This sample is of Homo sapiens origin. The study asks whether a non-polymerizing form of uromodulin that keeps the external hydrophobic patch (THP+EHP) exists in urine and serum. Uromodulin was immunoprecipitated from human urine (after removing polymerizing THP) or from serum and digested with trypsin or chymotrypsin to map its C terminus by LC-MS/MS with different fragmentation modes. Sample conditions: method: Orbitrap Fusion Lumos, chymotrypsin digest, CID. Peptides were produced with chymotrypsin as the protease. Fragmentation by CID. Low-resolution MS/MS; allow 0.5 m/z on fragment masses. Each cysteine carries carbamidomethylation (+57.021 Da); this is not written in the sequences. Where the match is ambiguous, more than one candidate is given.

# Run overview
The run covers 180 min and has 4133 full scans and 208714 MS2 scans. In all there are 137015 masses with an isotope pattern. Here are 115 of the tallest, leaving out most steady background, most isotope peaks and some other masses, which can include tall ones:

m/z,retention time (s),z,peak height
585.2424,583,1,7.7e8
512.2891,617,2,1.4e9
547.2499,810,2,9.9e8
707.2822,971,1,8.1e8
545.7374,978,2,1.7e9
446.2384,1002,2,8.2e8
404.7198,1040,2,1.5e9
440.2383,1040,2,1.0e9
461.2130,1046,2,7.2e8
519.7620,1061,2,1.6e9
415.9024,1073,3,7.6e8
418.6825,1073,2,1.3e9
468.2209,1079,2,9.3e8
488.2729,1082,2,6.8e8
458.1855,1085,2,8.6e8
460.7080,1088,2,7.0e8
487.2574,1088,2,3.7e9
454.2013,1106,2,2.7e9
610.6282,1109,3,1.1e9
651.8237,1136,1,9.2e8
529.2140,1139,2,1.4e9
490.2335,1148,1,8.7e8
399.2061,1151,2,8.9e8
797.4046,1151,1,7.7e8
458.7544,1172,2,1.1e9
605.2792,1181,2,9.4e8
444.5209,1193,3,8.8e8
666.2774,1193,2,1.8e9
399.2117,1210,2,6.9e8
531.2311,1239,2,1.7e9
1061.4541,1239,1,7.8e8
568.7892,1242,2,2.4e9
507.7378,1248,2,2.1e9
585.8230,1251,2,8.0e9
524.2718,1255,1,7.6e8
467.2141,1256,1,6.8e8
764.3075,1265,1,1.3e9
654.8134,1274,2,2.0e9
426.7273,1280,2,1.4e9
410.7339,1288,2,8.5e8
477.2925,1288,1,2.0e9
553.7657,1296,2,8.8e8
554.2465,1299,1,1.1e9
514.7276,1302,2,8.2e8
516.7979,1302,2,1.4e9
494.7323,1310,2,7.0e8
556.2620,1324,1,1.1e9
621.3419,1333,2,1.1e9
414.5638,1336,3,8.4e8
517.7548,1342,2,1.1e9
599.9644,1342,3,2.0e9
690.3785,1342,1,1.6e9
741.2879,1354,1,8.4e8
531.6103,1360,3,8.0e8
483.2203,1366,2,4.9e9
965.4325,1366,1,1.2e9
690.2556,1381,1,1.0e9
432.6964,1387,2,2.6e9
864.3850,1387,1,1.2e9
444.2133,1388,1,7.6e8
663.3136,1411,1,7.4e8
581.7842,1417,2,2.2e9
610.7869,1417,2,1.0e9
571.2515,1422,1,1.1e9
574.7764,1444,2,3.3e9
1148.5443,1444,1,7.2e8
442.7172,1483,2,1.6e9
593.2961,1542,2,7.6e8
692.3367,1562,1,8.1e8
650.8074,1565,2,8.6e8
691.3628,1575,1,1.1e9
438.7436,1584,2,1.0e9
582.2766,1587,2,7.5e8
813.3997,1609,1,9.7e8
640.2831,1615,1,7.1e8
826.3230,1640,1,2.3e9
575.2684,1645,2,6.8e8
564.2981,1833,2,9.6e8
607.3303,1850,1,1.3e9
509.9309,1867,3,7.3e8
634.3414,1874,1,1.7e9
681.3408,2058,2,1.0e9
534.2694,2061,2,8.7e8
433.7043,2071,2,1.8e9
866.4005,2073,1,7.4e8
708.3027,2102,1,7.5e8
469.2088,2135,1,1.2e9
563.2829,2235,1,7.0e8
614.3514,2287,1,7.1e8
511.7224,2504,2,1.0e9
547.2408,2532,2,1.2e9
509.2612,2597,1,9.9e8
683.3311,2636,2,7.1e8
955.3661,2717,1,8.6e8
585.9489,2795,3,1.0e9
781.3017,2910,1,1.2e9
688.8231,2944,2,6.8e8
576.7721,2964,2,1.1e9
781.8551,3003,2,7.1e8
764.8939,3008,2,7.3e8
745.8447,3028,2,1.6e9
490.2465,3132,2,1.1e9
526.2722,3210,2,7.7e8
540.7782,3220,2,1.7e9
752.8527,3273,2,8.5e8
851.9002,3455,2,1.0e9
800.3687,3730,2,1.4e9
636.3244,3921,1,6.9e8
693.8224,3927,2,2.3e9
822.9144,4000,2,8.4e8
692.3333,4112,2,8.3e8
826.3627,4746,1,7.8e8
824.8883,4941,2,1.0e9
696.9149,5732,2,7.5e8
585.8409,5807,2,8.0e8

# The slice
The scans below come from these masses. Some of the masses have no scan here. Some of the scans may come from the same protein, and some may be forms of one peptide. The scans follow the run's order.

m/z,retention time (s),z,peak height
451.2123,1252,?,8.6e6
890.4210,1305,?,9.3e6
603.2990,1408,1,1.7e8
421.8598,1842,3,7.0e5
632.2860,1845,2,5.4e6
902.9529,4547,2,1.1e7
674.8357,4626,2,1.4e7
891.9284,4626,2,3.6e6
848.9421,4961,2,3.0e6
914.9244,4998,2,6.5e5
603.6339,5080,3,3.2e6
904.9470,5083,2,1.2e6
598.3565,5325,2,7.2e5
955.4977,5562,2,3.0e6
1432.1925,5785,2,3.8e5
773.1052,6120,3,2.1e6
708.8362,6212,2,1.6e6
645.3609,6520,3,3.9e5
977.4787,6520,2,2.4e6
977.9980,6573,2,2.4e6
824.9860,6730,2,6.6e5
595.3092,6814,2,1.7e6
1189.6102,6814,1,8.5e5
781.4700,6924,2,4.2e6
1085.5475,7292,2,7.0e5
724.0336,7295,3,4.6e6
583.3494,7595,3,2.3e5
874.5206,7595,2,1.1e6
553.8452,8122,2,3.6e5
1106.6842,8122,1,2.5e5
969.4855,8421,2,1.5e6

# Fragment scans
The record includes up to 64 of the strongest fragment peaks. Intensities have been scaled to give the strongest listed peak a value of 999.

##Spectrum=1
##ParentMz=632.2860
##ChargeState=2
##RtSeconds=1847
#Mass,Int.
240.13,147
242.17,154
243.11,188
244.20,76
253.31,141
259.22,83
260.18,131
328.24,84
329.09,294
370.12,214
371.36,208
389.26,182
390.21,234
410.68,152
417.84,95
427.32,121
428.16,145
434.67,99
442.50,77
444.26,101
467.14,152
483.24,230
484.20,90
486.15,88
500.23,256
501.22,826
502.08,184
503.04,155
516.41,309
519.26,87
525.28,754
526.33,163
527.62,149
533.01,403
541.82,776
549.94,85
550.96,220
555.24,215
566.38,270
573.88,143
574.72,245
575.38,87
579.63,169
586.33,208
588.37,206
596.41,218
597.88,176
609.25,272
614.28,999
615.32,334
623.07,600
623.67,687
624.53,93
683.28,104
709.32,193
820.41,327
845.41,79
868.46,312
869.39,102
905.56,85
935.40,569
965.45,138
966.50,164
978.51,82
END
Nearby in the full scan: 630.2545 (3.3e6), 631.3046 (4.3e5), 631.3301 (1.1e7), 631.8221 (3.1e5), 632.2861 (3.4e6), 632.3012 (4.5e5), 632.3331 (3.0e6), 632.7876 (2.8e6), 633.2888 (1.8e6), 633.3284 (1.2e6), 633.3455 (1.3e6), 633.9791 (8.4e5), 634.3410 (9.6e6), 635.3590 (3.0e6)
Candidates, best first: {"DVNDHKPEFY": "very high"}
Protein: Cadherin-related family member 2 (CDHR2, Q9BYE9)
Interpreted peaks: y2 or b3 329.09; y6^2+ 410.68; b4 444.26; y8^2+ 525.28; b9^2+ 541.82; y4 555.24; y9^2+ 574.72; precursor-H2O^2+ 623.67; y5 683.28; b6 709.32; y6 820.41; y7 935.40

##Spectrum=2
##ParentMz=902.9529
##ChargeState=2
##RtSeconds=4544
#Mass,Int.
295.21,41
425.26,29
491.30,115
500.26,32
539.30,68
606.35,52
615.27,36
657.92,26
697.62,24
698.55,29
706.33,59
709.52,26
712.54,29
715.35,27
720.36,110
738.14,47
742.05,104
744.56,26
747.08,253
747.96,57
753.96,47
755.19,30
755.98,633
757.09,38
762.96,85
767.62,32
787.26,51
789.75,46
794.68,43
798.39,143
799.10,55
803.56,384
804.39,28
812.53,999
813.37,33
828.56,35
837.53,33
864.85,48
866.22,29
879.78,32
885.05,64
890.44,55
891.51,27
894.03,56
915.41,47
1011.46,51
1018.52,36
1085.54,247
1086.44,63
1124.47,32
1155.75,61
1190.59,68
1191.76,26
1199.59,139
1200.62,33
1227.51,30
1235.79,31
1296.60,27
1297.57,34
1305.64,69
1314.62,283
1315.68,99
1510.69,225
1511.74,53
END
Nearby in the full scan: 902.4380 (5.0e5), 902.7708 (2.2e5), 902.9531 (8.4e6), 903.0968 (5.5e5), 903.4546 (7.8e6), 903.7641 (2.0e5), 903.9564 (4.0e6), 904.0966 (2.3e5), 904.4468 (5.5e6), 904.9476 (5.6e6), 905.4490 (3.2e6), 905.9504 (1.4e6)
Candidates, best first: {"TVEAVDGDKGINDPVIY": "very high"}
Protein: Cadherin-related family member 2 (CDHR2, Q9BYE9)
Interpreted peaks: y2 295.21; y4 491.30; b5 500.26; y5 606.35; b6 615.27; y6 720.36; b15-H2O^2+ 747.08; b15^2+ 755.98; b8 787.26; b16^2+ 812.53; y8 890.44; y8 M+1 891.51; precursor-H2O^2+ 894.03; b9 915.41; y9 1018.52; b11 1085.54; b11 M+1 1086.44; y11 1190.59; y11 M+1 1191.76; b12 1199.59; b12 M+1 1200.62; b13-H2O 1296.60; b13-NH3 1297.57; y12 1305.64; b13 1314.62; b13 M+1 1315.68; b15 1510.69; b15 M+1 1511.74

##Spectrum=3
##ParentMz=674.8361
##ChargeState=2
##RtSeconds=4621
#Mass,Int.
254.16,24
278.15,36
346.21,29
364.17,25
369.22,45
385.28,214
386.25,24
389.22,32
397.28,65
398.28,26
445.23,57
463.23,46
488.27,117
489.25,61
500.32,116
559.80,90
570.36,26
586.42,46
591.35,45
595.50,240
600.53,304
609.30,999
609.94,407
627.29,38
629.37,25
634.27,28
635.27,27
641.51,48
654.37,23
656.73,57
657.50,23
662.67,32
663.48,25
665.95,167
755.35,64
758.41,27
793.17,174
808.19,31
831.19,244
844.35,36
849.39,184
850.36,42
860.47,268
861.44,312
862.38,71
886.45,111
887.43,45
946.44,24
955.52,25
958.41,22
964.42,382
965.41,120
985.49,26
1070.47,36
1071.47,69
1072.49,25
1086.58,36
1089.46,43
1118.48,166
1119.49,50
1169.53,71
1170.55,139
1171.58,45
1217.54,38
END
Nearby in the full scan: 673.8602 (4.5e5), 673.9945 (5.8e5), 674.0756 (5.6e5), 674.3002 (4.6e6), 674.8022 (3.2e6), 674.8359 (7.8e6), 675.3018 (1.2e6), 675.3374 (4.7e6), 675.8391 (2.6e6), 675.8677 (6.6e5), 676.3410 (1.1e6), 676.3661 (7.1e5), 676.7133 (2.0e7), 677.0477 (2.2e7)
Candidates, best first: {"N[+0.9840]FTVKEEDPGVL": "very high"}
Protein: Cadherin-related family member 2 (CDHR2, Q9BYE9)
Interpreted peaks: b3-H2O 346.21; b3 364.17; y4 385.28; y4 M+1 386.25; b4-H2O 445.23; b4 463.23; y5 500.32; b10^2+ 559.80; b5 591.35; b11-H2O^2+ 600.53; b11^2+ 609.30; y6 629.37; precursor-H2O^2+ 665.95; y7 758.41; b7 849.39; b7 M+1 850.36; y8 886.45; y8 M+1 887.43; b8-H2O 946.44; b8 964.42; b8 M+1 965.41; y9 985.49; y10 1086.58; b10 1118.48; b10 M+1 1119.49; b11 1217.54

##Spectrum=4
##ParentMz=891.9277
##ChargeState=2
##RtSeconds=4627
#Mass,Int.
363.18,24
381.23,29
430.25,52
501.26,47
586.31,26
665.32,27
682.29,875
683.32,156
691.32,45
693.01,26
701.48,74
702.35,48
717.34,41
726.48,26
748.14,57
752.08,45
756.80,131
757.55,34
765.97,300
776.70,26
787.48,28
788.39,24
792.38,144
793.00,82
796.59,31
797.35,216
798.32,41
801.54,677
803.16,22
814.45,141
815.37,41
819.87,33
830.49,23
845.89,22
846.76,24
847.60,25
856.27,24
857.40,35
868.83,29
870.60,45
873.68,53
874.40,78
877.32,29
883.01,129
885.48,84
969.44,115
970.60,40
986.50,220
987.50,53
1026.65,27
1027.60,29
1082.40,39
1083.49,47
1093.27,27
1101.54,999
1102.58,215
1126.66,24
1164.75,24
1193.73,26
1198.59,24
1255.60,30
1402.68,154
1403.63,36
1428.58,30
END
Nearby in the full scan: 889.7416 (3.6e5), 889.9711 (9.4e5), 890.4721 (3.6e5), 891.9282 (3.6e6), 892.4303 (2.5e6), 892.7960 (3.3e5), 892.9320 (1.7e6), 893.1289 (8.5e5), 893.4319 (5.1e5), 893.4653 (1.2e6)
Candidates, best first: {"VVRACDLATDPGFQAY": "very high"}
Protein: Cadherin-related family member 2 (CDHR2, Q9BYE9)
Interpreted peaks: y3-H2O 363.18; y3 381.23; b5 586.31; y6-NH3 665.32; y6 682.29; b6 701.48; b14^2+ 765.97; y14^2+ 793.00; y7 797.35; y7 M+1 798.32; b15^2+ 801.54; b7 814.45; b7 M+1 815.37; precursor-H2O^2+ 883.01; b8 885.48; y9 969.44; y9 M+1 970.60; b9 986.50; b9 M+1 987.50; b10-H2O 1083.49; b10 1101.54; b10 M+1 1102.58; b11 1198.59; b12 1255.60; b13 1402.68; b13 M+1 1403.63; y13 1428.58

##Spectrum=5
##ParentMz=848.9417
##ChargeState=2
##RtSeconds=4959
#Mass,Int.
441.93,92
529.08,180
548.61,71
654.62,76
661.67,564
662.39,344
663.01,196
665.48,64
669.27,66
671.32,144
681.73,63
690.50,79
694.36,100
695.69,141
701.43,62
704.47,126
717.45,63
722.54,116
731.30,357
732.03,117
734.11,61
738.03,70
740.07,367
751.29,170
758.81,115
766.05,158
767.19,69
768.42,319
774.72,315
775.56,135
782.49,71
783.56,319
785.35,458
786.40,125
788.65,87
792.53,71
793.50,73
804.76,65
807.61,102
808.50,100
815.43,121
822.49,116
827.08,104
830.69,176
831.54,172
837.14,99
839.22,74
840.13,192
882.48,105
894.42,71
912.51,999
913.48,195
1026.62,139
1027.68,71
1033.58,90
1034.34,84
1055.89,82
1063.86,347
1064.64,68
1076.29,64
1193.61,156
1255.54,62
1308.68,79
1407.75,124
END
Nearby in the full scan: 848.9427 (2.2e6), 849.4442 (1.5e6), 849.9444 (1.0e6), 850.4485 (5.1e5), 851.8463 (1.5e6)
Candidates, best first: {"VKDVNDNPPTLDVASL": "very high"}
Protein: Cadherin-related family member 2 (CDHR2, Q9BYE9)
Interpreted peaks: b8^2+ 441.93; b6 671.32; y7-NH3 701.43; b13^2+ 704.47; b14^2+ 740.07; b7-NH3 768.42; b15^2+ 783.56; b7 785.35; b7 M+1 786.40; y8 815.43; precursor-H2O^2+ 840.13; b8 882.48; y9-H2O 894.42; y9 912.51; y9 M+1 913.48; y10 1026.62; y10 M+1 1027.68; b11 1193.61; y12 1255.54; b12 1308.68; b13 1407.75

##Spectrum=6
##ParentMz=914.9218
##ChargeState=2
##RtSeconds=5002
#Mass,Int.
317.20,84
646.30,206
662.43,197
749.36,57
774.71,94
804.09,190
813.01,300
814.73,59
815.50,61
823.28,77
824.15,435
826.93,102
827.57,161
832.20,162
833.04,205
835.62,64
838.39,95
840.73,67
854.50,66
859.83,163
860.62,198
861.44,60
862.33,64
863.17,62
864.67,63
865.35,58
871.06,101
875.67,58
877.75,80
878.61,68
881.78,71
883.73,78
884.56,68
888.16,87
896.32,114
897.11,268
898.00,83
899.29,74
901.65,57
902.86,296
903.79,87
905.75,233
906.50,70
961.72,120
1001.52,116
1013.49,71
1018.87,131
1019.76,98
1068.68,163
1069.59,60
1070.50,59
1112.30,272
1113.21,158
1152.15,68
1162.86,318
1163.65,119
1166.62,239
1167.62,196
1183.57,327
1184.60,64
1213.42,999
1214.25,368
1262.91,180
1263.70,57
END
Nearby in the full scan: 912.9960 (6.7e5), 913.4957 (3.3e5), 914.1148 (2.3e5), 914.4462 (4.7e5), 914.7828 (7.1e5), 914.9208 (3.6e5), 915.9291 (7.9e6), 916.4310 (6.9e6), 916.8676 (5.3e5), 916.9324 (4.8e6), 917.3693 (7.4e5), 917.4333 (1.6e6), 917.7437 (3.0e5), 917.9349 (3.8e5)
Candidates, best first: {"GSVVTDSIHATDPDTGAW": "moderate"}
Protein: Cadherin-related family member 2 (CDHR2, Q9BYE9), if the peptide is right
Interpreted peaks: y6 or b7 646.30; b17^2+ 813.01; y8 862.33; b9 896.32; precursor-H2O^2+ 905.75; b11 1068.68; b11 M+1 1069.59; y11 1183.57; y11 M+1 1184.60

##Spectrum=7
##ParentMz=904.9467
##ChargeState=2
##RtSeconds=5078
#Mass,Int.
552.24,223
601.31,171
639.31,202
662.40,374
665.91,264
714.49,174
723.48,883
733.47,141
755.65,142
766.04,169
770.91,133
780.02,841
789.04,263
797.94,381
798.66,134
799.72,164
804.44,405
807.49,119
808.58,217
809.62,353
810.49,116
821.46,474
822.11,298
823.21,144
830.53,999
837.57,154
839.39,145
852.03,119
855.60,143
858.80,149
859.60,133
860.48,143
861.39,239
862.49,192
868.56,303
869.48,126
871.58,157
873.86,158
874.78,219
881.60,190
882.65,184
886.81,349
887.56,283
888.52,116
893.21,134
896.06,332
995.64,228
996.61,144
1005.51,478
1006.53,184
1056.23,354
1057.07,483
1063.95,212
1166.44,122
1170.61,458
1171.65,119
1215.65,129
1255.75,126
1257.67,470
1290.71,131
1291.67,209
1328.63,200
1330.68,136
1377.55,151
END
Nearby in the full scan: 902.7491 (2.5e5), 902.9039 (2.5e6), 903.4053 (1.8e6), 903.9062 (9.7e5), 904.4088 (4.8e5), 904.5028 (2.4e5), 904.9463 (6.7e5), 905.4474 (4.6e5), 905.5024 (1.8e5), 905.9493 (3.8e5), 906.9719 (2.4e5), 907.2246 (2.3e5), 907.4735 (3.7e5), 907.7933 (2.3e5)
Candidates, best first: {"VDEHASPRIPIDDLTM": "very high"}
Protein: Cadherin-related family member 2 (CDHR2, Q9BYE9)
Interpreted peaks: b5 552.24; b6 639.31; b13^2+ 723.48; y13^2+ 733.47; b14^2+ 780.02; y14^2+ 797.94; y7 804.44; b15^2+ 830.53; y15^2+ 855.60; precursor-H2O^2+ 896.06; b9 1005.51; b9 M+1 1006.53; y10 1170.61; y10 M+1 1171.65; b11 1215.65; y11 1257.67; y12 1328.63; b12 1330.68

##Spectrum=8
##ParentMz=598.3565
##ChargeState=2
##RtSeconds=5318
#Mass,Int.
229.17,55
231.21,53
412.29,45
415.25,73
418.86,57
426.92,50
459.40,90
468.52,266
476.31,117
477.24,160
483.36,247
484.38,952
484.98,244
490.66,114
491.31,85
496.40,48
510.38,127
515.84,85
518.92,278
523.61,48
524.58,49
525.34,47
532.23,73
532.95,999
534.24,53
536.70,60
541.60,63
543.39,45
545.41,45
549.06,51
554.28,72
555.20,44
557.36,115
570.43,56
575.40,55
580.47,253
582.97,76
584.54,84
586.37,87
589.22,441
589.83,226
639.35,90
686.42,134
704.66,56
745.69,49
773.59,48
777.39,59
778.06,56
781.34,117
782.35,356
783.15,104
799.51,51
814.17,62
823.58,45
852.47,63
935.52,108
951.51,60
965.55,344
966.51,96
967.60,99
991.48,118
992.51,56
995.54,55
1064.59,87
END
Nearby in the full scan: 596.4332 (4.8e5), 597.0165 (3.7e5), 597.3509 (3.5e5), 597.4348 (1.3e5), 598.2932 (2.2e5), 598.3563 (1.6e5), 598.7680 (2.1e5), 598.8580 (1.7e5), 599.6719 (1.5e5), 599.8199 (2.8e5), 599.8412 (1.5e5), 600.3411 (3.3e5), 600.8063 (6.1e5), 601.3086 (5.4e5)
Candidates, best first: {"IDPALEGRIVL": "very high"}
Protein: Cadherin-related family member 2 (CDHR2, Q9BYE9)
Interpreted peaks: b2 229.17; y2 231.21; y4-NH3 or b9^2+ 483.36; y9^2+ 484.38; b5 510.38; b10^2+ or y10-H2O^2+ 532.95; y5 557.36; precursor-H2O^2+ 589.22; b6 639.35; y6 686.42; y7 799.51; b8 852.47; b9 965.55; b9 M+1 966.51; y9 967.60; b10 1064.59

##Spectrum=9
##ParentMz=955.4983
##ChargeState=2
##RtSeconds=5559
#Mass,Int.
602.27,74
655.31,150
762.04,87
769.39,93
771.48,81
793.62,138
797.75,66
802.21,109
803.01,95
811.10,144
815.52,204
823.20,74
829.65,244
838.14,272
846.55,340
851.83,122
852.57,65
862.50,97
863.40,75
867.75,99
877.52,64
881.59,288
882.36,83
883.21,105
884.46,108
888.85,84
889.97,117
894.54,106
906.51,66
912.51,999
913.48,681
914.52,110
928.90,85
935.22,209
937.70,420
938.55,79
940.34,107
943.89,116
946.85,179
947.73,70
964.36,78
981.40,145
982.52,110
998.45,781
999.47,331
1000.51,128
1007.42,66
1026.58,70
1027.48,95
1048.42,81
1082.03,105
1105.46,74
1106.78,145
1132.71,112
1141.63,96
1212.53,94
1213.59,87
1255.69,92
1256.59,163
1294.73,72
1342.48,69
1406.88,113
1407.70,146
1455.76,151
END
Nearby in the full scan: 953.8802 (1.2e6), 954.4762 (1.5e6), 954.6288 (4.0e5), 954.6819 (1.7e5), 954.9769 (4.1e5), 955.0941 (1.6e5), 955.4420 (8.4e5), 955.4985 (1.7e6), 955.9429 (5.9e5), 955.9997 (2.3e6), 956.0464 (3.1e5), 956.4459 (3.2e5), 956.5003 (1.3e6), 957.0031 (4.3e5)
Against scan 5, this peptide measures about 213.11 Da heavier. Shared peaks include that scan's y8, y9, y10 and y12. Moved by the same mass, divided by the ion's charge: that scan's b6 to 884.46 (b8 here), b7 to 998.45 (b9 here), b11 to 1406.88 (b13 here), b14^2+ to 846.55 (b16^2+ here).
Candidates, best first: {"VNVKDVNDNPPTLDVASL": "very high"}
Protein: Cadherin-related family member 2 (CDHR2, Q9BYE9)
Interpreted peaks: b6 655.31; b7 769.39; y8 815.52; b16^2+ 846.55; b8 884.46; y9-H2O 894.54; y9 912.51; y9 M+1 913.48; b9-NH3 981.40; b9-NH3 M+1 982.52; b9 998.45; b9 M+1 999.47; y10 1026.58; y11 1141.63; y12 1255.69; b13 1406.88

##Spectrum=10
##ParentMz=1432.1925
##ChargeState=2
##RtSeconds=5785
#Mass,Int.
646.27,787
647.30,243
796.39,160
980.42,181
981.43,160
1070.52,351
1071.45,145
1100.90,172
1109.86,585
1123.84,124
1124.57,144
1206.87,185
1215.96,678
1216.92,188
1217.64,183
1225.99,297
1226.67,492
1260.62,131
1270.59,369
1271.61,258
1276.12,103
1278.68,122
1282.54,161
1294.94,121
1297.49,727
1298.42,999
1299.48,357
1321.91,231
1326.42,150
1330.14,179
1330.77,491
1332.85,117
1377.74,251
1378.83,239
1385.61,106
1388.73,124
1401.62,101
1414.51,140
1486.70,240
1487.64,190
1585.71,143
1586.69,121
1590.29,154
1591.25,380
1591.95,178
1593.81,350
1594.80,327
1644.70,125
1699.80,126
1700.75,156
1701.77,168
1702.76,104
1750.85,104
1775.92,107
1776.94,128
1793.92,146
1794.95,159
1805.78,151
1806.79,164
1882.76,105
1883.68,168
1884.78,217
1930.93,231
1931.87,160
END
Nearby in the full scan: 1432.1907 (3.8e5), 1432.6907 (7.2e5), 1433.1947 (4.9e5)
Candidates, best first: {"VLTVPEHSATGSVVTDSIHATDPDTGAW": "high"}
Protein: Cadherin-related family member 2 (CDHR2, Q9BYE9)
Interpreted peaks: y6 646.27; y6 M+1 647.30; y10 1070.52; y10 M+1 1071.45; b22^2+ 1109.86; y24^2+ 1225.99; b13-H2O 1260.62; y12 1270.59; y12 M+1 1271.61; b13 1278.68; b27^2+ 1330.14; b14 1377.74; b14 M+1 1378.83; y13 1385.61; y14 1486.70; y14 M+1 1487.64; y15 1585.71; y15 M+1 1586.69; b16 1593.81; b16 M+1 1594.80; b18-H2O 1775.92; b18 1793.92; b18 M+1 1794.95; b19 1930.93; b19 M+1 1931.87

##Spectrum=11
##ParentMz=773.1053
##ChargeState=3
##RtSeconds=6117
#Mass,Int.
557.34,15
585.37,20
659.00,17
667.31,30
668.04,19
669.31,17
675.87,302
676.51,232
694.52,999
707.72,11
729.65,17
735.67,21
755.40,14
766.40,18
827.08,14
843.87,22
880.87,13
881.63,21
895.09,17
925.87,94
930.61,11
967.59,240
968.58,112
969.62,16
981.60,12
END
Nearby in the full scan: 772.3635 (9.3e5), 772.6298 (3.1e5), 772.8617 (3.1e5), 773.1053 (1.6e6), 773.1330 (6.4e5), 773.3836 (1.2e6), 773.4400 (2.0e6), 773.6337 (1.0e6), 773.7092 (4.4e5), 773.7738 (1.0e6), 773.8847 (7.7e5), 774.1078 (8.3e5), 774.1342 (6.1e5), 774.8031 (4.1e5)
Candidates, best first: {"RNLGPLDREAIDPALEGRIVL": "low"}
Protein: Cadherin-related family member 2 (CDHR2, Q9BYE9), if the peptide is right
Interpreted peaks: b12^2+ 675.87; y9 967.59; y9 M+1 968.58

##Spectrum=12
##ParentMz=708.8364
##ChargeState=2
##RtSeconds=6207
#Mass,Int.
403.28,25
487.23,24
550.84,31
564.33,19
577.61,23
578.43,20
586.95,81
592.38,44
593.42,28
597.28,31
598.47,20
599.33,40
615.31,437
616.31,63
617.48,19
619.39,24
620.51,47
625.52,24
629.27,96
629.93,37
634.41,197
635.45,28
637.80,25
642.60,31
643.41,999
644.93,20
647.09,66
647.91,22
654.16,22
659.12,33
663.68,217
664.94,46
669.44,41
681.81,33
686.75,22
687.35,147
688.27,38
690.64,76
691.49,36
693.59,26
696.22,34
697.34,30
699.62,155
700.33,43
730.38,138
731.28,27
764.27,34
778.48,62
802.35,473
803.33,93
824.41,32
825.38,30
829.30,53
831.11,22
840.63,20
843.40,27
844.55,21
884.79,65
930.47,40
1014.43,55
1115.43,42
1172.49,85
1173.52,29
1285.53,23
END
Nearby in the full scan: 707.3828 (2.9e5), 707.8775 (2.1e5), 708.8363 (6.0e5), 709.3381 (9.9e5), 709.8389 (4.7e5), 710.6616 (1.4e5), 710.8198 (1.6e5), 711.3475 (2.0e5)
Candidates, best first: {"SHN[+0.9840]FSLDPDTGLL": "moderate"}
Protein: Cadherin-related family member 2 (CDHR2, Q9BYE9), if the peptide is right
Interpreted peaks: y4 403.28; b4 487.23; b11^2+ 586.95; y6-H2O 597.28; y6 615.31; y6 M+1 616.31; b12-H2O^2+ 634.41; b12^2+ 643.41; b6 687.35; b6 M+1 688.27; precursor-H2O^2+ 699.62; y7 730.38; y7 M+1 731.28; b7 802.35; b7 M+1 803.33; y8 843.40; y9 930.47; b9 1014.43; b10 1115.43; b11 1172.49; b11 M+1 1173.52; b12 1285.53

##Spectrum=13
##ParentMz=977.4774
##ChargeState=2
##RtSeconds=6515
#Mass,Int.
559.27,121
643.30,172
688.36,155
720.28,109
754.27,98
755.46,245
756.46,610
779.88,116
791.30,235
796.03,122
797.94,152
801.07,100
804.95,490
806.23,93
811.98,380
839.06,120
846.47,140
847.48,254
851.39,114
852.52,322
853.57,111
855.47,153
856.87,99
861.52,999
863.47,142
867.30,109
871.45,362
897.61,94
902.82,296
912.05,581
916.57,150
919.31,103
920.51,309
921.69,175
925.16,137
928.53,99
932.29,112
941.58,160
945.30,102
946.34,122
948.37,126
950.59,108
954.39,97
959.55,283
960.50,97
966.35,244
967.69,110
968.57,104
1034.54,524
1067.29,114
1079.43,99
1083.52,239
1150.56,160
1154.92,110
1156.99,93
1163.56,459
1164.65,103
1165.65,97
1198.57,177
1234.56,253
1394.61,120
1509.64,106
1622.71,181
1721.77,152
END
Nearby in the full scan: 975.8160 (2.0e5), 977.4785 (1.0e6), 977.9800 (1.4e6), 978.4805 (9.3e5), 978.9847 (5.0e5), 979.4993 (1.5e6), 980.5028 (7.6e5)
Candidates, best first: {"IN[+0.9840]QSKAIDYEACDLVTL": "high", "INQ[+0.9840]SKAIDYEACDLVTL": "very low"}
These differ only in where the modification sits.
Protein: Cadherin-related family member 2 (CDHR2, Q9BYE9)
Interpreted peaks (best match): b6 643.30; y6 720.28; b7 756.46; y7 791.30; b14^2+ 811.98; b15^2+ 861.52; y15^2+ 863.47; b8 871.45; b16^2+ or y16-H2O^2+ 912.05; y8 920.51; y8 M+1 921.69; b9 1034.54; y9 1083.52; b10 1163.56; b10 M+1 1164.65; y10 1198.57; b11 1234.56; b12 1394.61; b13 1509.64; b14 1622.71; b15 1721.77

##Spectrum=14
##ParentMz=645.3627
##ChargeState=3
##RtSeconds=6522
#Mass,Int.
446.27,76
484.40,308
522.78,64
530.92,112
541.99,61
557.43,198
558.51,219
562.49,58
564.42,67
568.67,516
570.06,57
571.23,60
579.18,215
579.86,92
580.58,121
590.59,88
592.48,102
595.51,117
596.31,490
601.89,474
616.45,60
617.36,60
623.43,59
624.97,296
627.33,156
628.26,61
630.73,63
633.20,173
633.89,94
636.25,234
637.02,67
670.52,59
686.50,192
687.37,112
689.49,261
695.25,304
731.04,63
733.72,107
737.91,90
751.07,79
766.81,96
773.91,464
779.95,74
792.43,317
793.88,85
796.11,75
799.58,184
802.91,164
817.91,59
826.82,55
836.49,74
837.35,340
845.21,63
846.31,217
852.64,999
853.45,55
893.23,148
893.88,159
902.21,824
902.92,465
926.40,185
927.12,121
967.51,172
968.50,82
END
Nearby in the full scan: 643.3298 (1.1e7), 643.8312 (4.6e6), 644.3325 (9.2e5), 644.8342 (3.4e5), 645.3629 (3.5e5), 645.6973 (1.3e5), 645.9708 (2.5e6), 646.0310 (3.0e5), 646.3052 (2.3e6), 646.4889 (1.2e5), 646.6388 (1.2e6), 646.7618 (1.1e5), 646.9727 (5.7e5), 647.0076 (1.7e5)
Compared with scan 8, the neutral mass is about 738.37 Da heavier. Shared peaks include scan 8's y5, y6 and y7. Moved by the same mass: that scan's b2 to 967.51 (b9 here).
Candidates, best first: {"GPLDREAIDPALEGRIVL": "high"}
Protein: Cadherin-related family member 2 (CDHR2, Q9BYE9)
Interpreted peaks: y9^2+ or b9^2+ 484.40; y10^2+ 541.99; y5 557.43; b11^2+ or b16^3+ 568.67; b17^3+ 601.89; b12^2+ or y12-H2O^2+ 624.97; y12^2+ 633.89; y6 686.50; y6 M+1 687.37; b13^2+ or y13-H2O^2+ 689.49; b15^2+ 796.11; y7 799.58; b16^2+ or b8 852.64; b17-H2O^2+ 893.23; b17^2+ 902.21; b9 967.51; b9 M+1 968.50

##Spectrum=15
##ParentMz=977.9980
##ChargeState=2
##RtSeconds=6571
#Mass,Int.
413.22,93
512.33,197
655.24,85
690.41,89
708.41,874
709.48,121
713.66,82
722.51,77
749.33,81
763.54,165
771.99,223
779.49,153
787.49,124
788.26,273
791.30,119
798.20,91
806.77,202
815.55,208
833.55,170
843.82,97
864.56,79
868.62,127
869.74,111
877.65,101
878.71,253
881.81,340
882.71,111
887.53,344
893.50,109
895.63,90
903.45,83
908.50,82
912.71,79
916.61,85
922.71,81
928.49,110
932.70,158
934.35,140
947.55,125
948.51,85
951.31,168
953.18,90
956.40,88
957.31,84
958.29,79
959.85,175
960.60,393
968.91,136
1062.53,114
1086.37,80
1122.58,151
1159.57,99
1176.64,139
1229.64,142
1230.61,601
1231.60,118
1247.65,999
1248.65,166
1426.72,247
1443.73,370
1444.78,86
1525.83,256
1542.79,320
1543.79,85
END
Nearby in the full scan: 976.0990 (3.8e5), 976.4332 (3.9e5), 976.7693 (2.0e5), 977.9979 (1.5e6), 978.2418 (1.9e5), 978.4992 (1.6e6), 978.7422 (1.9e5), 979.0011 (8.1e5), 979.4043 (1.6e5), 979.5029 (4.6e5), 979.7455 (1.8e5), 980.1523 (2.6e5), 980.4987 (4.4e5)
Candidates, best first: {"QIHLLDINDNAPVVSGSY": "very high"}
Protein: Cadherin-related family member 2 (CDHR2, Q9BYE9)
Interpreted peaks: y4 413.22; y5 512.33; y7-H2O 690.41; y7 708.41; y7 M+1 709.48; b13^2+ 722.51; b14^2+ 771.99; y8 779.49; b7-H2O 815.55; b7 833.55; b17^2+ 887.53; y9 893.50; b8 947.55; b8 M+1 948.51; precursor-H2O^2+ 968.91; b9 1062.53; y11 1122.58; b10-NH3 1159.57; b10 1176.64; b11-H2O 1229.64; b11-NH3 1230.61; b11-NH3 M+1 1231.60; b11 1247.65; b11 M+1 1248.65; b13-NH3 1426.72; b13 1443.73; b13 M+1 1444.78; b14-NH3 1525.83; b14 1542.79; b14 M+1 1543.79

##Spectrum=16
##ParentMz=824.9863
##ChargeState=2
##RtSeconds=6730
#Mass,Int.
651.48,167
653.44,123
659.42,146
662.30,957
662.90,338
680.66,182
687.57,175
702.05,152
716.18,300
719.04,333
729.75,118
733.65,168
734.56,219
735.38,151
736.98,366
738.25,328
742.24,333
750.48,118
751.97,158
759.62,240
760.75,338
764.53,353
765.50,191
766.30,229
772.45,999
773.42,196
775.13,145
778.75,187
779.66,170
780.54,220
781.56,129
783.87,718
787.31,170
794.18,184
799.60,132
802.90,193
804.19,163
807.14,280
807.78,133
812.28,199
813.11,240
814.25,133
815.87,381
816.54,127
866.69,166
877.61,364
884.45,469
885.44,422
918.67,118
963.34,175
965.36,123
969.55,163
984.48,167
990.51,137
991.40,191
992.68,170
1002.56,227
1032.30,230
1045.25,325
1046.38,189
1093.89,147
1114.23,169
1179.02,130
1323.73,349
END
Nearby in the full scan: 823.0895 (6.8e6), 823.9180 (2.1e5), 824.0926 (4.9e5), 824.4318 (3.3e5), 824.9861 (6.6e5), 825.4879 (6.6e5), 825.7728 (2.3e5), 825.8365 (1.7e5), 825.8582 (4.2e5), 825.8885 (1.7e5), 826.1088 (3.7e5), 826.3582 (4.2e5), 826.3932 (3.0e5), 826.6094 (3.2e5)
Candidates, best first: {"VIIPELVLPNREVAS": "very high"}
Protein: Cadherin-related family member 2 (CDHR2, Q9BYE9)
Interpreted peaks: y12^2+ 662.30; y13^2+ 719.04; b13^2+ 736.98; b7 764.53; b7 M+1 765.50; y7 772.45; y7 M+1 773.42; precursor-H2O^2+ 815.87; b8 877.61; y9 984.48; y12 1323.73

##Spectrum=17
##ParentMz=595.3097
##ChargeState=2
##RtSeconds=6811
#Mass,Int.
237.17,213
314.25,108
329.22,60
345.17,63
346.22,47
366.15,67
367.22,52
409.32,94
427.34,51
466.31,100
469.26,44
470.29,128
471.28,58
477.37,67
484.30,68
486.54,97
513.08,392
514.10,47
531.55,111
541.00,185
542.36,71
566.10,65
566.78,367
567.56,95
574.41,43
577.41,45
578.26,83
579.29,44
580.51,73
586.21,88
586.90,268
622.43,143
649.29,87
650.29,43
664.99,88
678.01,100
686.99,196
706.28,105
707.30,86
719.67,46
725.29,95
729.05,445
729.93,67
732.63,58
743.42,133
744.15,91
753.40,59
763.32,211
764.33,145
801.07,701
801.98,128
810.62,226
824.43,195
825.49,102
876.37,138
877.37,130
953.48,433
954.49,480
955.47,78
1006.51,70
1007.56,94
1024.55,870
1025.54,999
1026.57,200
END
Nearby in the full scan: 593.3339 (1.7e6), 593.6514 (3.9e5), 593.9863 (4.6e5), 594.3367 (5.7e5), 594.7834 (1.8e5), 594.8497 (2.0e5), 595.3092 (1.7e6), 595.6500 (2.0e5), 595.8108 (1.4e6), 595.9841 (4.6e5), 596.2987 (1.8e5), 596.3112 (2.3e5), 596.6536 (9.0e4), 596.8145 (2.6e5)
Candidates, best first: {"LLSLGGPDAEAF": "very high"}
Protein: Cadherin-related family member 2 (CDHR2, Q9BYE9)
Interpreted peaks: y2 237.17; b3 314.25; y3 366.15; b4-H2O 409.32; b4 427.34; b5-H2O 466.31; b5 484.30; precursor-H2O^2+ 586.21; y6 649.29; y6 M+1 650.29; y7 706.28; b8 753.40; y8 763.32; b9 824.43; b9 M+1 825.49; y9 876.37; b10 953.48; b11-H2O 1006.51; b11 1024.55

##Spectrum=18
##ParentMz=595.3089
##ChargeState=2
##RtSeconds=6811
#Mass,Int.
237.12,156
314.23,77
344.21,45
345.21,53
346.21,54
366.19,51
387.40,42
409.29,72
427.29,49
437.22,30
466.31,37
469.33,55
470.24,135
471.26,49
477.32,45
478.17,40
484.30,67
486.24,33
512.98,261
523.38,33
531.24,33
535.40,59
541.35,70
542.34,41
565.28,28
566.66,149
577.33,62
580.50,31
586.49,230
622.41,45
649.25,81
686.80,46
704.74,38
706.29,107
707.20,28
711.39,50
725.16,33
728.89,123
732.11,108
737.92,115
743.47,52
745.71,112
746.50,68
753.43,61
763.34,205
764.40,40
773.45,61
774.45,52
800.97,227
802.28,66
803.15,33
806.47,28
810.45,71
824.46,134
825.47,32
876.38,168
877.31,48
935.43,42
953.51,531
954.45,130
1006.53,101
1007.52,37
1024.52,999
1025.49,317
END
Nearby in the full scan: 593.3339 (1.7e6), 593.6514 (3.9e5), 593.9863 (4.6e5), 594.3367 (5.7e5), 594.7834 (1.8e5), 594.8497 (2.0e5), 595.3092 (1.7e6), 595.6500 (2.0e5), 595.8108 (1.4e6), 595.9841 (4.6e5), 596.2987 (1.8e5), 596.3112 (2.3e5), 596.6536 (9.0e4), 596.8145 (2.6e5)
Same precursor as scan 17 and at about the same time. The peaks in common include scan 17's b10, b11, y2, y3, y6, y7, y8 and y9.
Candidates, best first: {"LLSLGGPDAEAF": "very high"}
Protein: Cadherin-related family member 2 (CDHR2, Q9BYE9)
Interpreted peaks: y2 237.12; b3 314.23; y3 366.19; b4-H2O 409.29; b4 427.29; y4 437.22; b5-H2O 466.31; b5 484.30; b6-H2O 523.38; b6 541.35; precursor-H2O^2+ 586.49; y6 649.25; y7 706.29; y7 M+1 707.20; b8 753.43; y8 763.34; y8 M+1 764.40; b9-H2O 806.47; b9 824.46; b9 M+1 825.47; y9 876.38; y9 M+1 877.31; b10-H2O 935.43; b10 953.51; b10 M+1 954.45; b11-H2O 1006.53; b11-H2O M+1 1007.52; b11 1024.52; b11 M+1 1025.49

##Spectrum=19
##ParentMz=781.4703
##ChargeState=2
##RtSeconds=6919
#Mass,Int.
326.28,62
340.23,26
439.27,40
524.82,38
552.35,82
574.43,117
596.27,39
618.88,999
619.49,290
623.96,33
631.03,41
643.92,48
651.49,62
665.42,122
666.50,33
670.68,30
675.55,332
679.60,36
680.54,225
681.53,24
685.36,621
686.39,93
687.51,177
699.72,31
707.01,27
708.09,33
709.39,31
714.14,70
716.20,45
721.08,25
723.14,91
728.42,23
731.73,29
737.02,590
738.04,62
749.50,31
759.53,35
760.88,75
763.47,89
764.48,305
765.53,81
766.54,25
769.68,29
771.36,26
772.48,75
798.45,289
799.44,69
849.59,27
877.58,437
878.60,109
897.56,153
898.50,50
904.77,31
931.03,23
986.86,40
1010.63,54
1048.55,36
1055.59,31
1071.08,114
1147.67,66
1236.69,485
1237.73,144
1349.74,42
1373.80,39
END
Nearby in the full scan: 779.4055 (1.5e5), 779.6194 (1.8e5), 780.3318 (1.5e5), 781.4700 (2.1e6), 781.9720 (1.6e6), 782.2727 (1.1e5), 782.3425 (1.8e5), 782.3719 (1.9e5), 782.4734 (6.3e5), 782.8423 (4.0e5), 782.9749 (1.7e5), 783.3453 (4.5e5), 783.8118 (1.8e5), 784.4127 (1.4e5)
Relative to scan 16, the neutral mass is about 87.03 Da lighter. The peaks in common include scan 16's b7, b8 and b13^2+. Moved by the same mass, divided by the ion's charge: that scan's y7 to 685.36 (y6 here), y9 to 897.56 (y8 here), y12 to 1236.69 (y11 here), y12^2+ to 618.88 (y11^2+ here), y13^2+ to 675.55 (y12^2+ here).
Candidates, best first: {"VIIPELVLPNREVA": "very high"}
Protein: Cadherin-related family member 2 (CDHR2, Q9BYE9)
Interpreted peaks: b3 326.28; b5 552.35; y11^2+ 618.88; b6 665.42; b6 M+1 666.50; y12^2+ 675.55; y6 685.36; y6 M+1 686.39; b12^2+ 687.51; y13-H2O^2+ 723.14; b13^2+ 737.02; b7 764.48; b7 M+1 765.53; precursor-H2O^2+ 772.48; y7 798.45; y7 M+1 799.44; a8 849.59; b8 877.58; b8 M+1 878.60; y8 897.56; y8 M+1 898.50; y9 1010.63; y11 1236.69; y11 M+1 1237.73; y12 1349.74; b12 1373.80

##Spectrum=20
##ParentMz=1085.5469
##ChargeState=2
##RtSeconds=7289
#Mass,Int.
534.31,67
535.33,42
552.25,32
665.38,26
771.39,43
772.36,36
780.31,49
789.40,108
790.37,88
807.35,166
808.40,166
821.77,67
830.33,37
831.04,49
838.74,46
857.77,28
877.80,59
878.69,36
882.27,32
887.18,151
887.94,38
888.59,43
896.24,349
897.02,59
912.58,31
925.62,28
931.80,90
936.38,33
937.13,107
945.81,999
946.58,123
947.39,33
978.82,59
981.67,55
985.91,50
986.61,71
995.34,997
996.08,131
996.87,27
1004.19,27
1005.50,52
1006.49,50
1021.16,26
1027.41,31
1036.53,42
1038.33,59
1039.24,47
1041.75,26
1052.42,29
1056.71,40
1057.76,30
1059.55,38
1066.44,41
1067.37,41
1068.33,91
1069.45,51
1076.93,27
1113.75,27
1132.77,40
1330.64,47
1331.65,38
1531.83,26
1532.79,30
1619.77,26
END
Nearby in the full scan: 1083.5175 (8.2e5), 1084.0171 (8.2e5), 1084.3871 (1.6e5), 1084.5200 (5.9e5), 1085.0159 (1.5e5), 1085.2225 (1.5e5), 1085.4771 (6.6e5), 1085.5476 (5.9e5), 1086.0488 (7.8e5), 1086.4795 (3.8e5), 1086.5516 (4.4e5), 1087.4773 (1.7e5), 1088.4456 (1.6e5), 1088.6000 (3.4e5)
Against scan 7, this peptide measures about 361.20 Da heavier. Recurring here: scan 7's b5, b9 and b12. Moved by the same mass: that scan's y10 to 1531.83 (y13 here).
Candidates, best first: {"VDEHASPRIPIDDLTMVVY": "very high"}
Protein: Cadherin-related family member 2 (CDHR2, Q9BYE9)
Interpreted peaks: b5-H2O 534.31; b5 552.25; b16-H2O^2+ 887.18; b16^2+ 896.24; b17^2+ 945.81; b18^2+ 995.34; b9 1005.50; y9 1068.33; y9 M+1 1069.45; b12 1330.64; b12 M+1 1331.65; y13 1531.83; y13 M+1 1532.79

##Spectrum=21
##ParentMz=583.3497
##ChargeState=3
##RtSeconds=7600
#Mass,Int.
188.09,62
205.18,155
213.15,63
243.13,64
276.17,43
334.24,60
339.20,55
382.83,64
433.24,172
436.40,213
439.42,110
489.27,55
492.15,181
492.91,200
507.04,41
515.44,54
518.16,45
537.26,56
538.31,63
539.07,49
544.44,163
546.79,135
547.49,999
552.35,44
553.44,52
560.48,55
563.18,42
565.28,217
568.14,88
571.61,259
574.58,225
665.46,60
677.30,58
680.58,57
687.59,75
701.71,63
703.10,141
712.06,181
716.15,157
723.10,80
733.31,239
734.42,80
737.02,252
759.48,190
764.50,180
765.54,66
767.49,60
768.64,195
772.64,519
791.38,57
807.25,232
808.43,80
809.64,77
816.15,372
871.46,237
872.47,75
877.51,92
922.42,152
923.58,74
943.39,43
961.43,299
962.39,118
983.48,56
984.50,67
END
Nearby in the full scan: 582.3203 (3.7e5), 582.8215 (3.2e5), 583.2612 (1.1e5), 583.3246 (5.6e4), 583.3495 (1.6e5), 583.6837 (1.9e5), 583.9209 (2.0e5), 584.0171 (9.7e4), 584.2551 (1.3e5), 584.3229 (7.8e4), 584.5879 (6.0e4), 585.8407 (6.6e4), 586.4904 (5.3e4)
Against scan 16, this peptide measures about 99.07 Da heavier. Recurring here: scan 16's b7, b8 and b13^2+. Moved by the same mass, divided by the ion's charge: scan 16's y7 to 871.46 (y8 here), y12^2+ to 712.06 (y13^2+ here), y13^2+ to 768.64 (y14^2+ here).
Candidates, best first: {"VIIPELVLPNREVASV": "very high"}
Protein: Cadherin-related family member 2 (CDHR2, Q9BYE9)
Interpreted peaks: y2 205.18; b2 213.15; y3 276.17; y8^2+ 436.40; b8^2+ 439.42; y9^2+ 492.91; b5 552.35; b6 665.46; b12^2+ 687.59; y13-H2O^2+ 703.10; y13^2+ 712.06; b13^2+ 737.02; y14-H2O^2+ 759.48; b7 764.50; b7 M+1 765.54; y14^2+ 768.64; b14^2+ 772.64; b15-H2O^2+ 807.25; b15^2+ 816.15; y8 871.46; y8 M+1 872.47; b8 877.51; y9 984.50

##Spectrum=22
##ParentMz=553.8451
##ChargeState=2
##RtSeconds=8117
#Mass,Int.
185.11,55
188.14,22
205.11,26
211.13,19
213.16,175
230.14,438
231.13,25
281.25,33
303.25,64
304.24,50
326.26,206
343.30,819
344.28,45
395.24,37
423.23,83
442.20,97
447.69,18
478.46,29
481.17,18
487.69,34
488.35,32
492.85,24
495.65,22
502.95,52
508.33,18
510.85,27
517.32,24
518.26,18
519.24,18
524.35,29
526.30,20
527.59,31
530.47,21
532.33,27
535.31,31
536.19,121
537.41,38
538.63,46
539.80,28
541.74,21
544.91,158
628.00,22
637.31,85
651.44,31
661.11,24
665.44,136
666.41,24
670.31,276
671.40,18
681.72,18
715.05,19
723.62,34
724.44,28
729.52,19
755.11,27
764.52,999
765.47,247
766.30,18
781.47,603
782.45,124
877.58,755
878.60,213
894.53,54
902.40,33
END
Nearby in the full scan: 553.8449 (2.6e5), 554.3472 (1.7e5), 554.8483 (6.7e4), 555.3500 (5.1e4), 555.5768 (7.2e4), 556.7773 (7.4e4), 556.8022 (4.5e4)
Against scan 19, this peptide measures about 455.25 Da lighter. The peaks in common include scan 19's b3, b6, b7 and b8. Moved by the same mass: that scan's y6 to 230.14 (y2 here), y7 to 343.30 (y3 here), y8 to 442.20 (y4 here), y11 to 781.47 (y7 here), y12 to 894.53 (y8 here).
Candidates, best first: {"VIIPELVLPN": "very high"}
Protein: Cadherin-related family member 2 (CDHR2, Q9BYE9)
Interpreted peaks: a2 185.11; b2 213.16; y2 230.14; b3 326.26; y3 343.30; a4 395.24; b4 423.23; y4 442.20; a5 524.35; precursor-H2O^2+ 544.91; b6 665.44; b7 764.52; b7 M+1 765.47; y7 781.47; y7 M+1 782.45; b8 877.58; b8 M+1 878.60; y8 894.53

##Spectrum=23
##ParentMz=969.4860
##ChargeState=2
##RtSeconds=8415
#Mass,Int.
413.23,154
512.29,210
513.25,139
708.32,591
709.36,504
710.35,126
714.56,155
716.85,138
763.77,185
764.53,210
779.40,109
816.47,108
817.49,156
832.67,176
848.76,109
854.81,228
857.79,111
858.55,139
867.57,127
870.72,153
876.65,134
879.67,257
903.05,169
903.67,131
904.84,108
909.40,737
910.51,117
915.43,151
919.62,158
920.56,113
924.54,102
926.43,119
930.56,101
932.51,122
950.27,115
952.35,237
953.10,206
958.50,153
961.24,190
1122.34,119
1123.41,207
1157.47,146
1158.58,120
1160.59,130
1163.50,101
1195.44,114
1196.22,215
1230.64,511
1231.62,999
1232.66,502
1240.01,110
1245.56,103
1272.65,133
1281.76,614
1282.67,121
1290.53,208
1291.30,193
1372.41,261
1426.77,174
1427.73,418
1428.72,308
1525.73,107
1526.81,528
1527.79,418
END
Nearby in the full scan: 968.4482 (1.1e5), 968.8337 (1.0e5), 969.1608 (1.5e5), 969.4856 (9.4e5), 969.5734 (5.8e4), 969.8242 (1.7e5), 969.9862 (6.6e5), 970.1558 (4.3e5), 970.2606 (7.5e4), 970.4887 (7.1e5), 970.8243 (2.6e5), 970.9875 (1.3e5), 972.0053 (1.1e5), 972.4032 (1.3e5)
Compared with scan 15, this peptide measures about 17.02 Da lighter. Recurring here: that scan's y4, y5, y7, y8 and y11. Moved by the same mass: scan 15's b7 to 816.47, b8 to 930.56, b11 to 1230.64, b13 to 1426.77, b14 to 1525.73.
Candidates, best first: {"[-17.0265]-QIHLLDINDNAPVVSGSY": "high"}
Protein: Cadherin-related family member 2 (CDHR2, Q9BYE9)
Interpreted peaks: y4 413.23; y5 512.29; y7 708.32; y8 779.40; b7 816.47; y16^2+ 857.79; b8 930.56; y11 1122.34; b11 1230.64; b13 1426.77; b14 1525.73

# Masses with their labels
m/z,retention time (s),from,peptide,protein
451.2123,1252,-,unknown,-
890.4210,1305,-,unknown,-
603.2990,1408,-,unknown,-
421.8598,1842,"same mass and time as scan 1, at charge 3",DVNDHKPEFY,CDHR2
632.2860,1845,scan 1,DVNDHKPEFY,CDHR2
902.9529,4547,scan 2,TVEAVDGDKGINDPVIY,CDHR2
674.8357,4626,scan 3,N[+0.9840]FTVKEEDPGVL,CDHR2
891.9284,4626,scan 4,VVRACDLATDPGFQAY,CDHR2
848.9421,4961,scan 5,VKDVNDNPPTLDVASL,CDHR2
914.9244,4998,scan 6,GSVVTDSIHATDPDTGAW (uncertain),"CDHR2, if the peptide is right"
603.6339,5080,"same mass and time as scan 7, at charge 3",VDEHASPRIPIDDLTM,CDHR2
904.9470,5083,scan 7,VDEHASPRIPIDDLTM,CDHR2
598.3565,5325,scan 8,IDPALEGRIVL,CDHR2
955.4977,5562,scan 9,VNVKDVNDNPPTLDVASL,CDHR2
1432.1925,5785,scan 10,VLTVPEHSATGSVVTDSIHATDPDTGAW,CDHR2
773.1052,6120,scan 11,RNLGPLDREAIDPALEGRIVL (uncertain),"CDHR2, if the peptide is right"
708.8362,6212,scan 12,SHN[+0.9840]FSLDPDTGLL (uncertain),"CDHR2, if the peptide is right"
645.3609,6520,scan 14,GPLDREAIDPALEGRIVL,CDHR2
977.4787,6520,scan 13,IN[+0.9840]QSKAIDYEACDLVTL (site uncertain),CDHR2
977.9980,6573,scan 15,QIHLLDINDNAPVVSGSY,CDHR2
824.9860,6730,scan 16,VIIPELVLPNREVAS,CDHR2
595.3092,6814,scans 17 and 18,LLSLGGPDAEAF,CDHR2
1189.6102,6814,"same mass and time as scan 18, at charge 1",LLSLGGPDAEAF,CDHR2
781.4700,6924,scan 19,VIIPELVLPNREVA,CDHR2
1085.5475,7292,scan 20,VDEHASPRIPIDDLTMVVY,CDHR2
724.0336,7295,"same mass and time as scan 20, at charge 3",VDEHASPRIPIDDLTMVVY,CDHR2
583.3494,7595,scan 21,VIIPELVLPNREVASV,CDHR2
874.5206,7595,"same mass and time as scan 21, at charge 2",VIIPELVLPNREVASV,CDHR2
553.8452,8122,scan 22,VIIPELVLPN,CDHR2
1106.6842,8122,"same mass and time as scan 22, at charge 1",VIIPELVLPN,CDHR2
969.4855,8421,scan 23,[-17.0265]-QIHLLDINDNAPVVSGSY,CDHR2

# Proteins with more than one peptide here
- Scans 1, 2, 3, 4, 5, 7, 8, 9, 10, 13, 14, 15, 16, 17, 18, 19, 20, 21, 22 and 23: 18 peptides of Cadherin-related family member 2 (CDHR2, Q9BYE9). These scans cover residues 262-278, 345-354, 376-394, 405-416, 486-513, 573-590, 646-663, 701-712, 796-813, 876-908 and 936-951 of its 1310 residues. Scans 6, 11 and 12 may belong here too.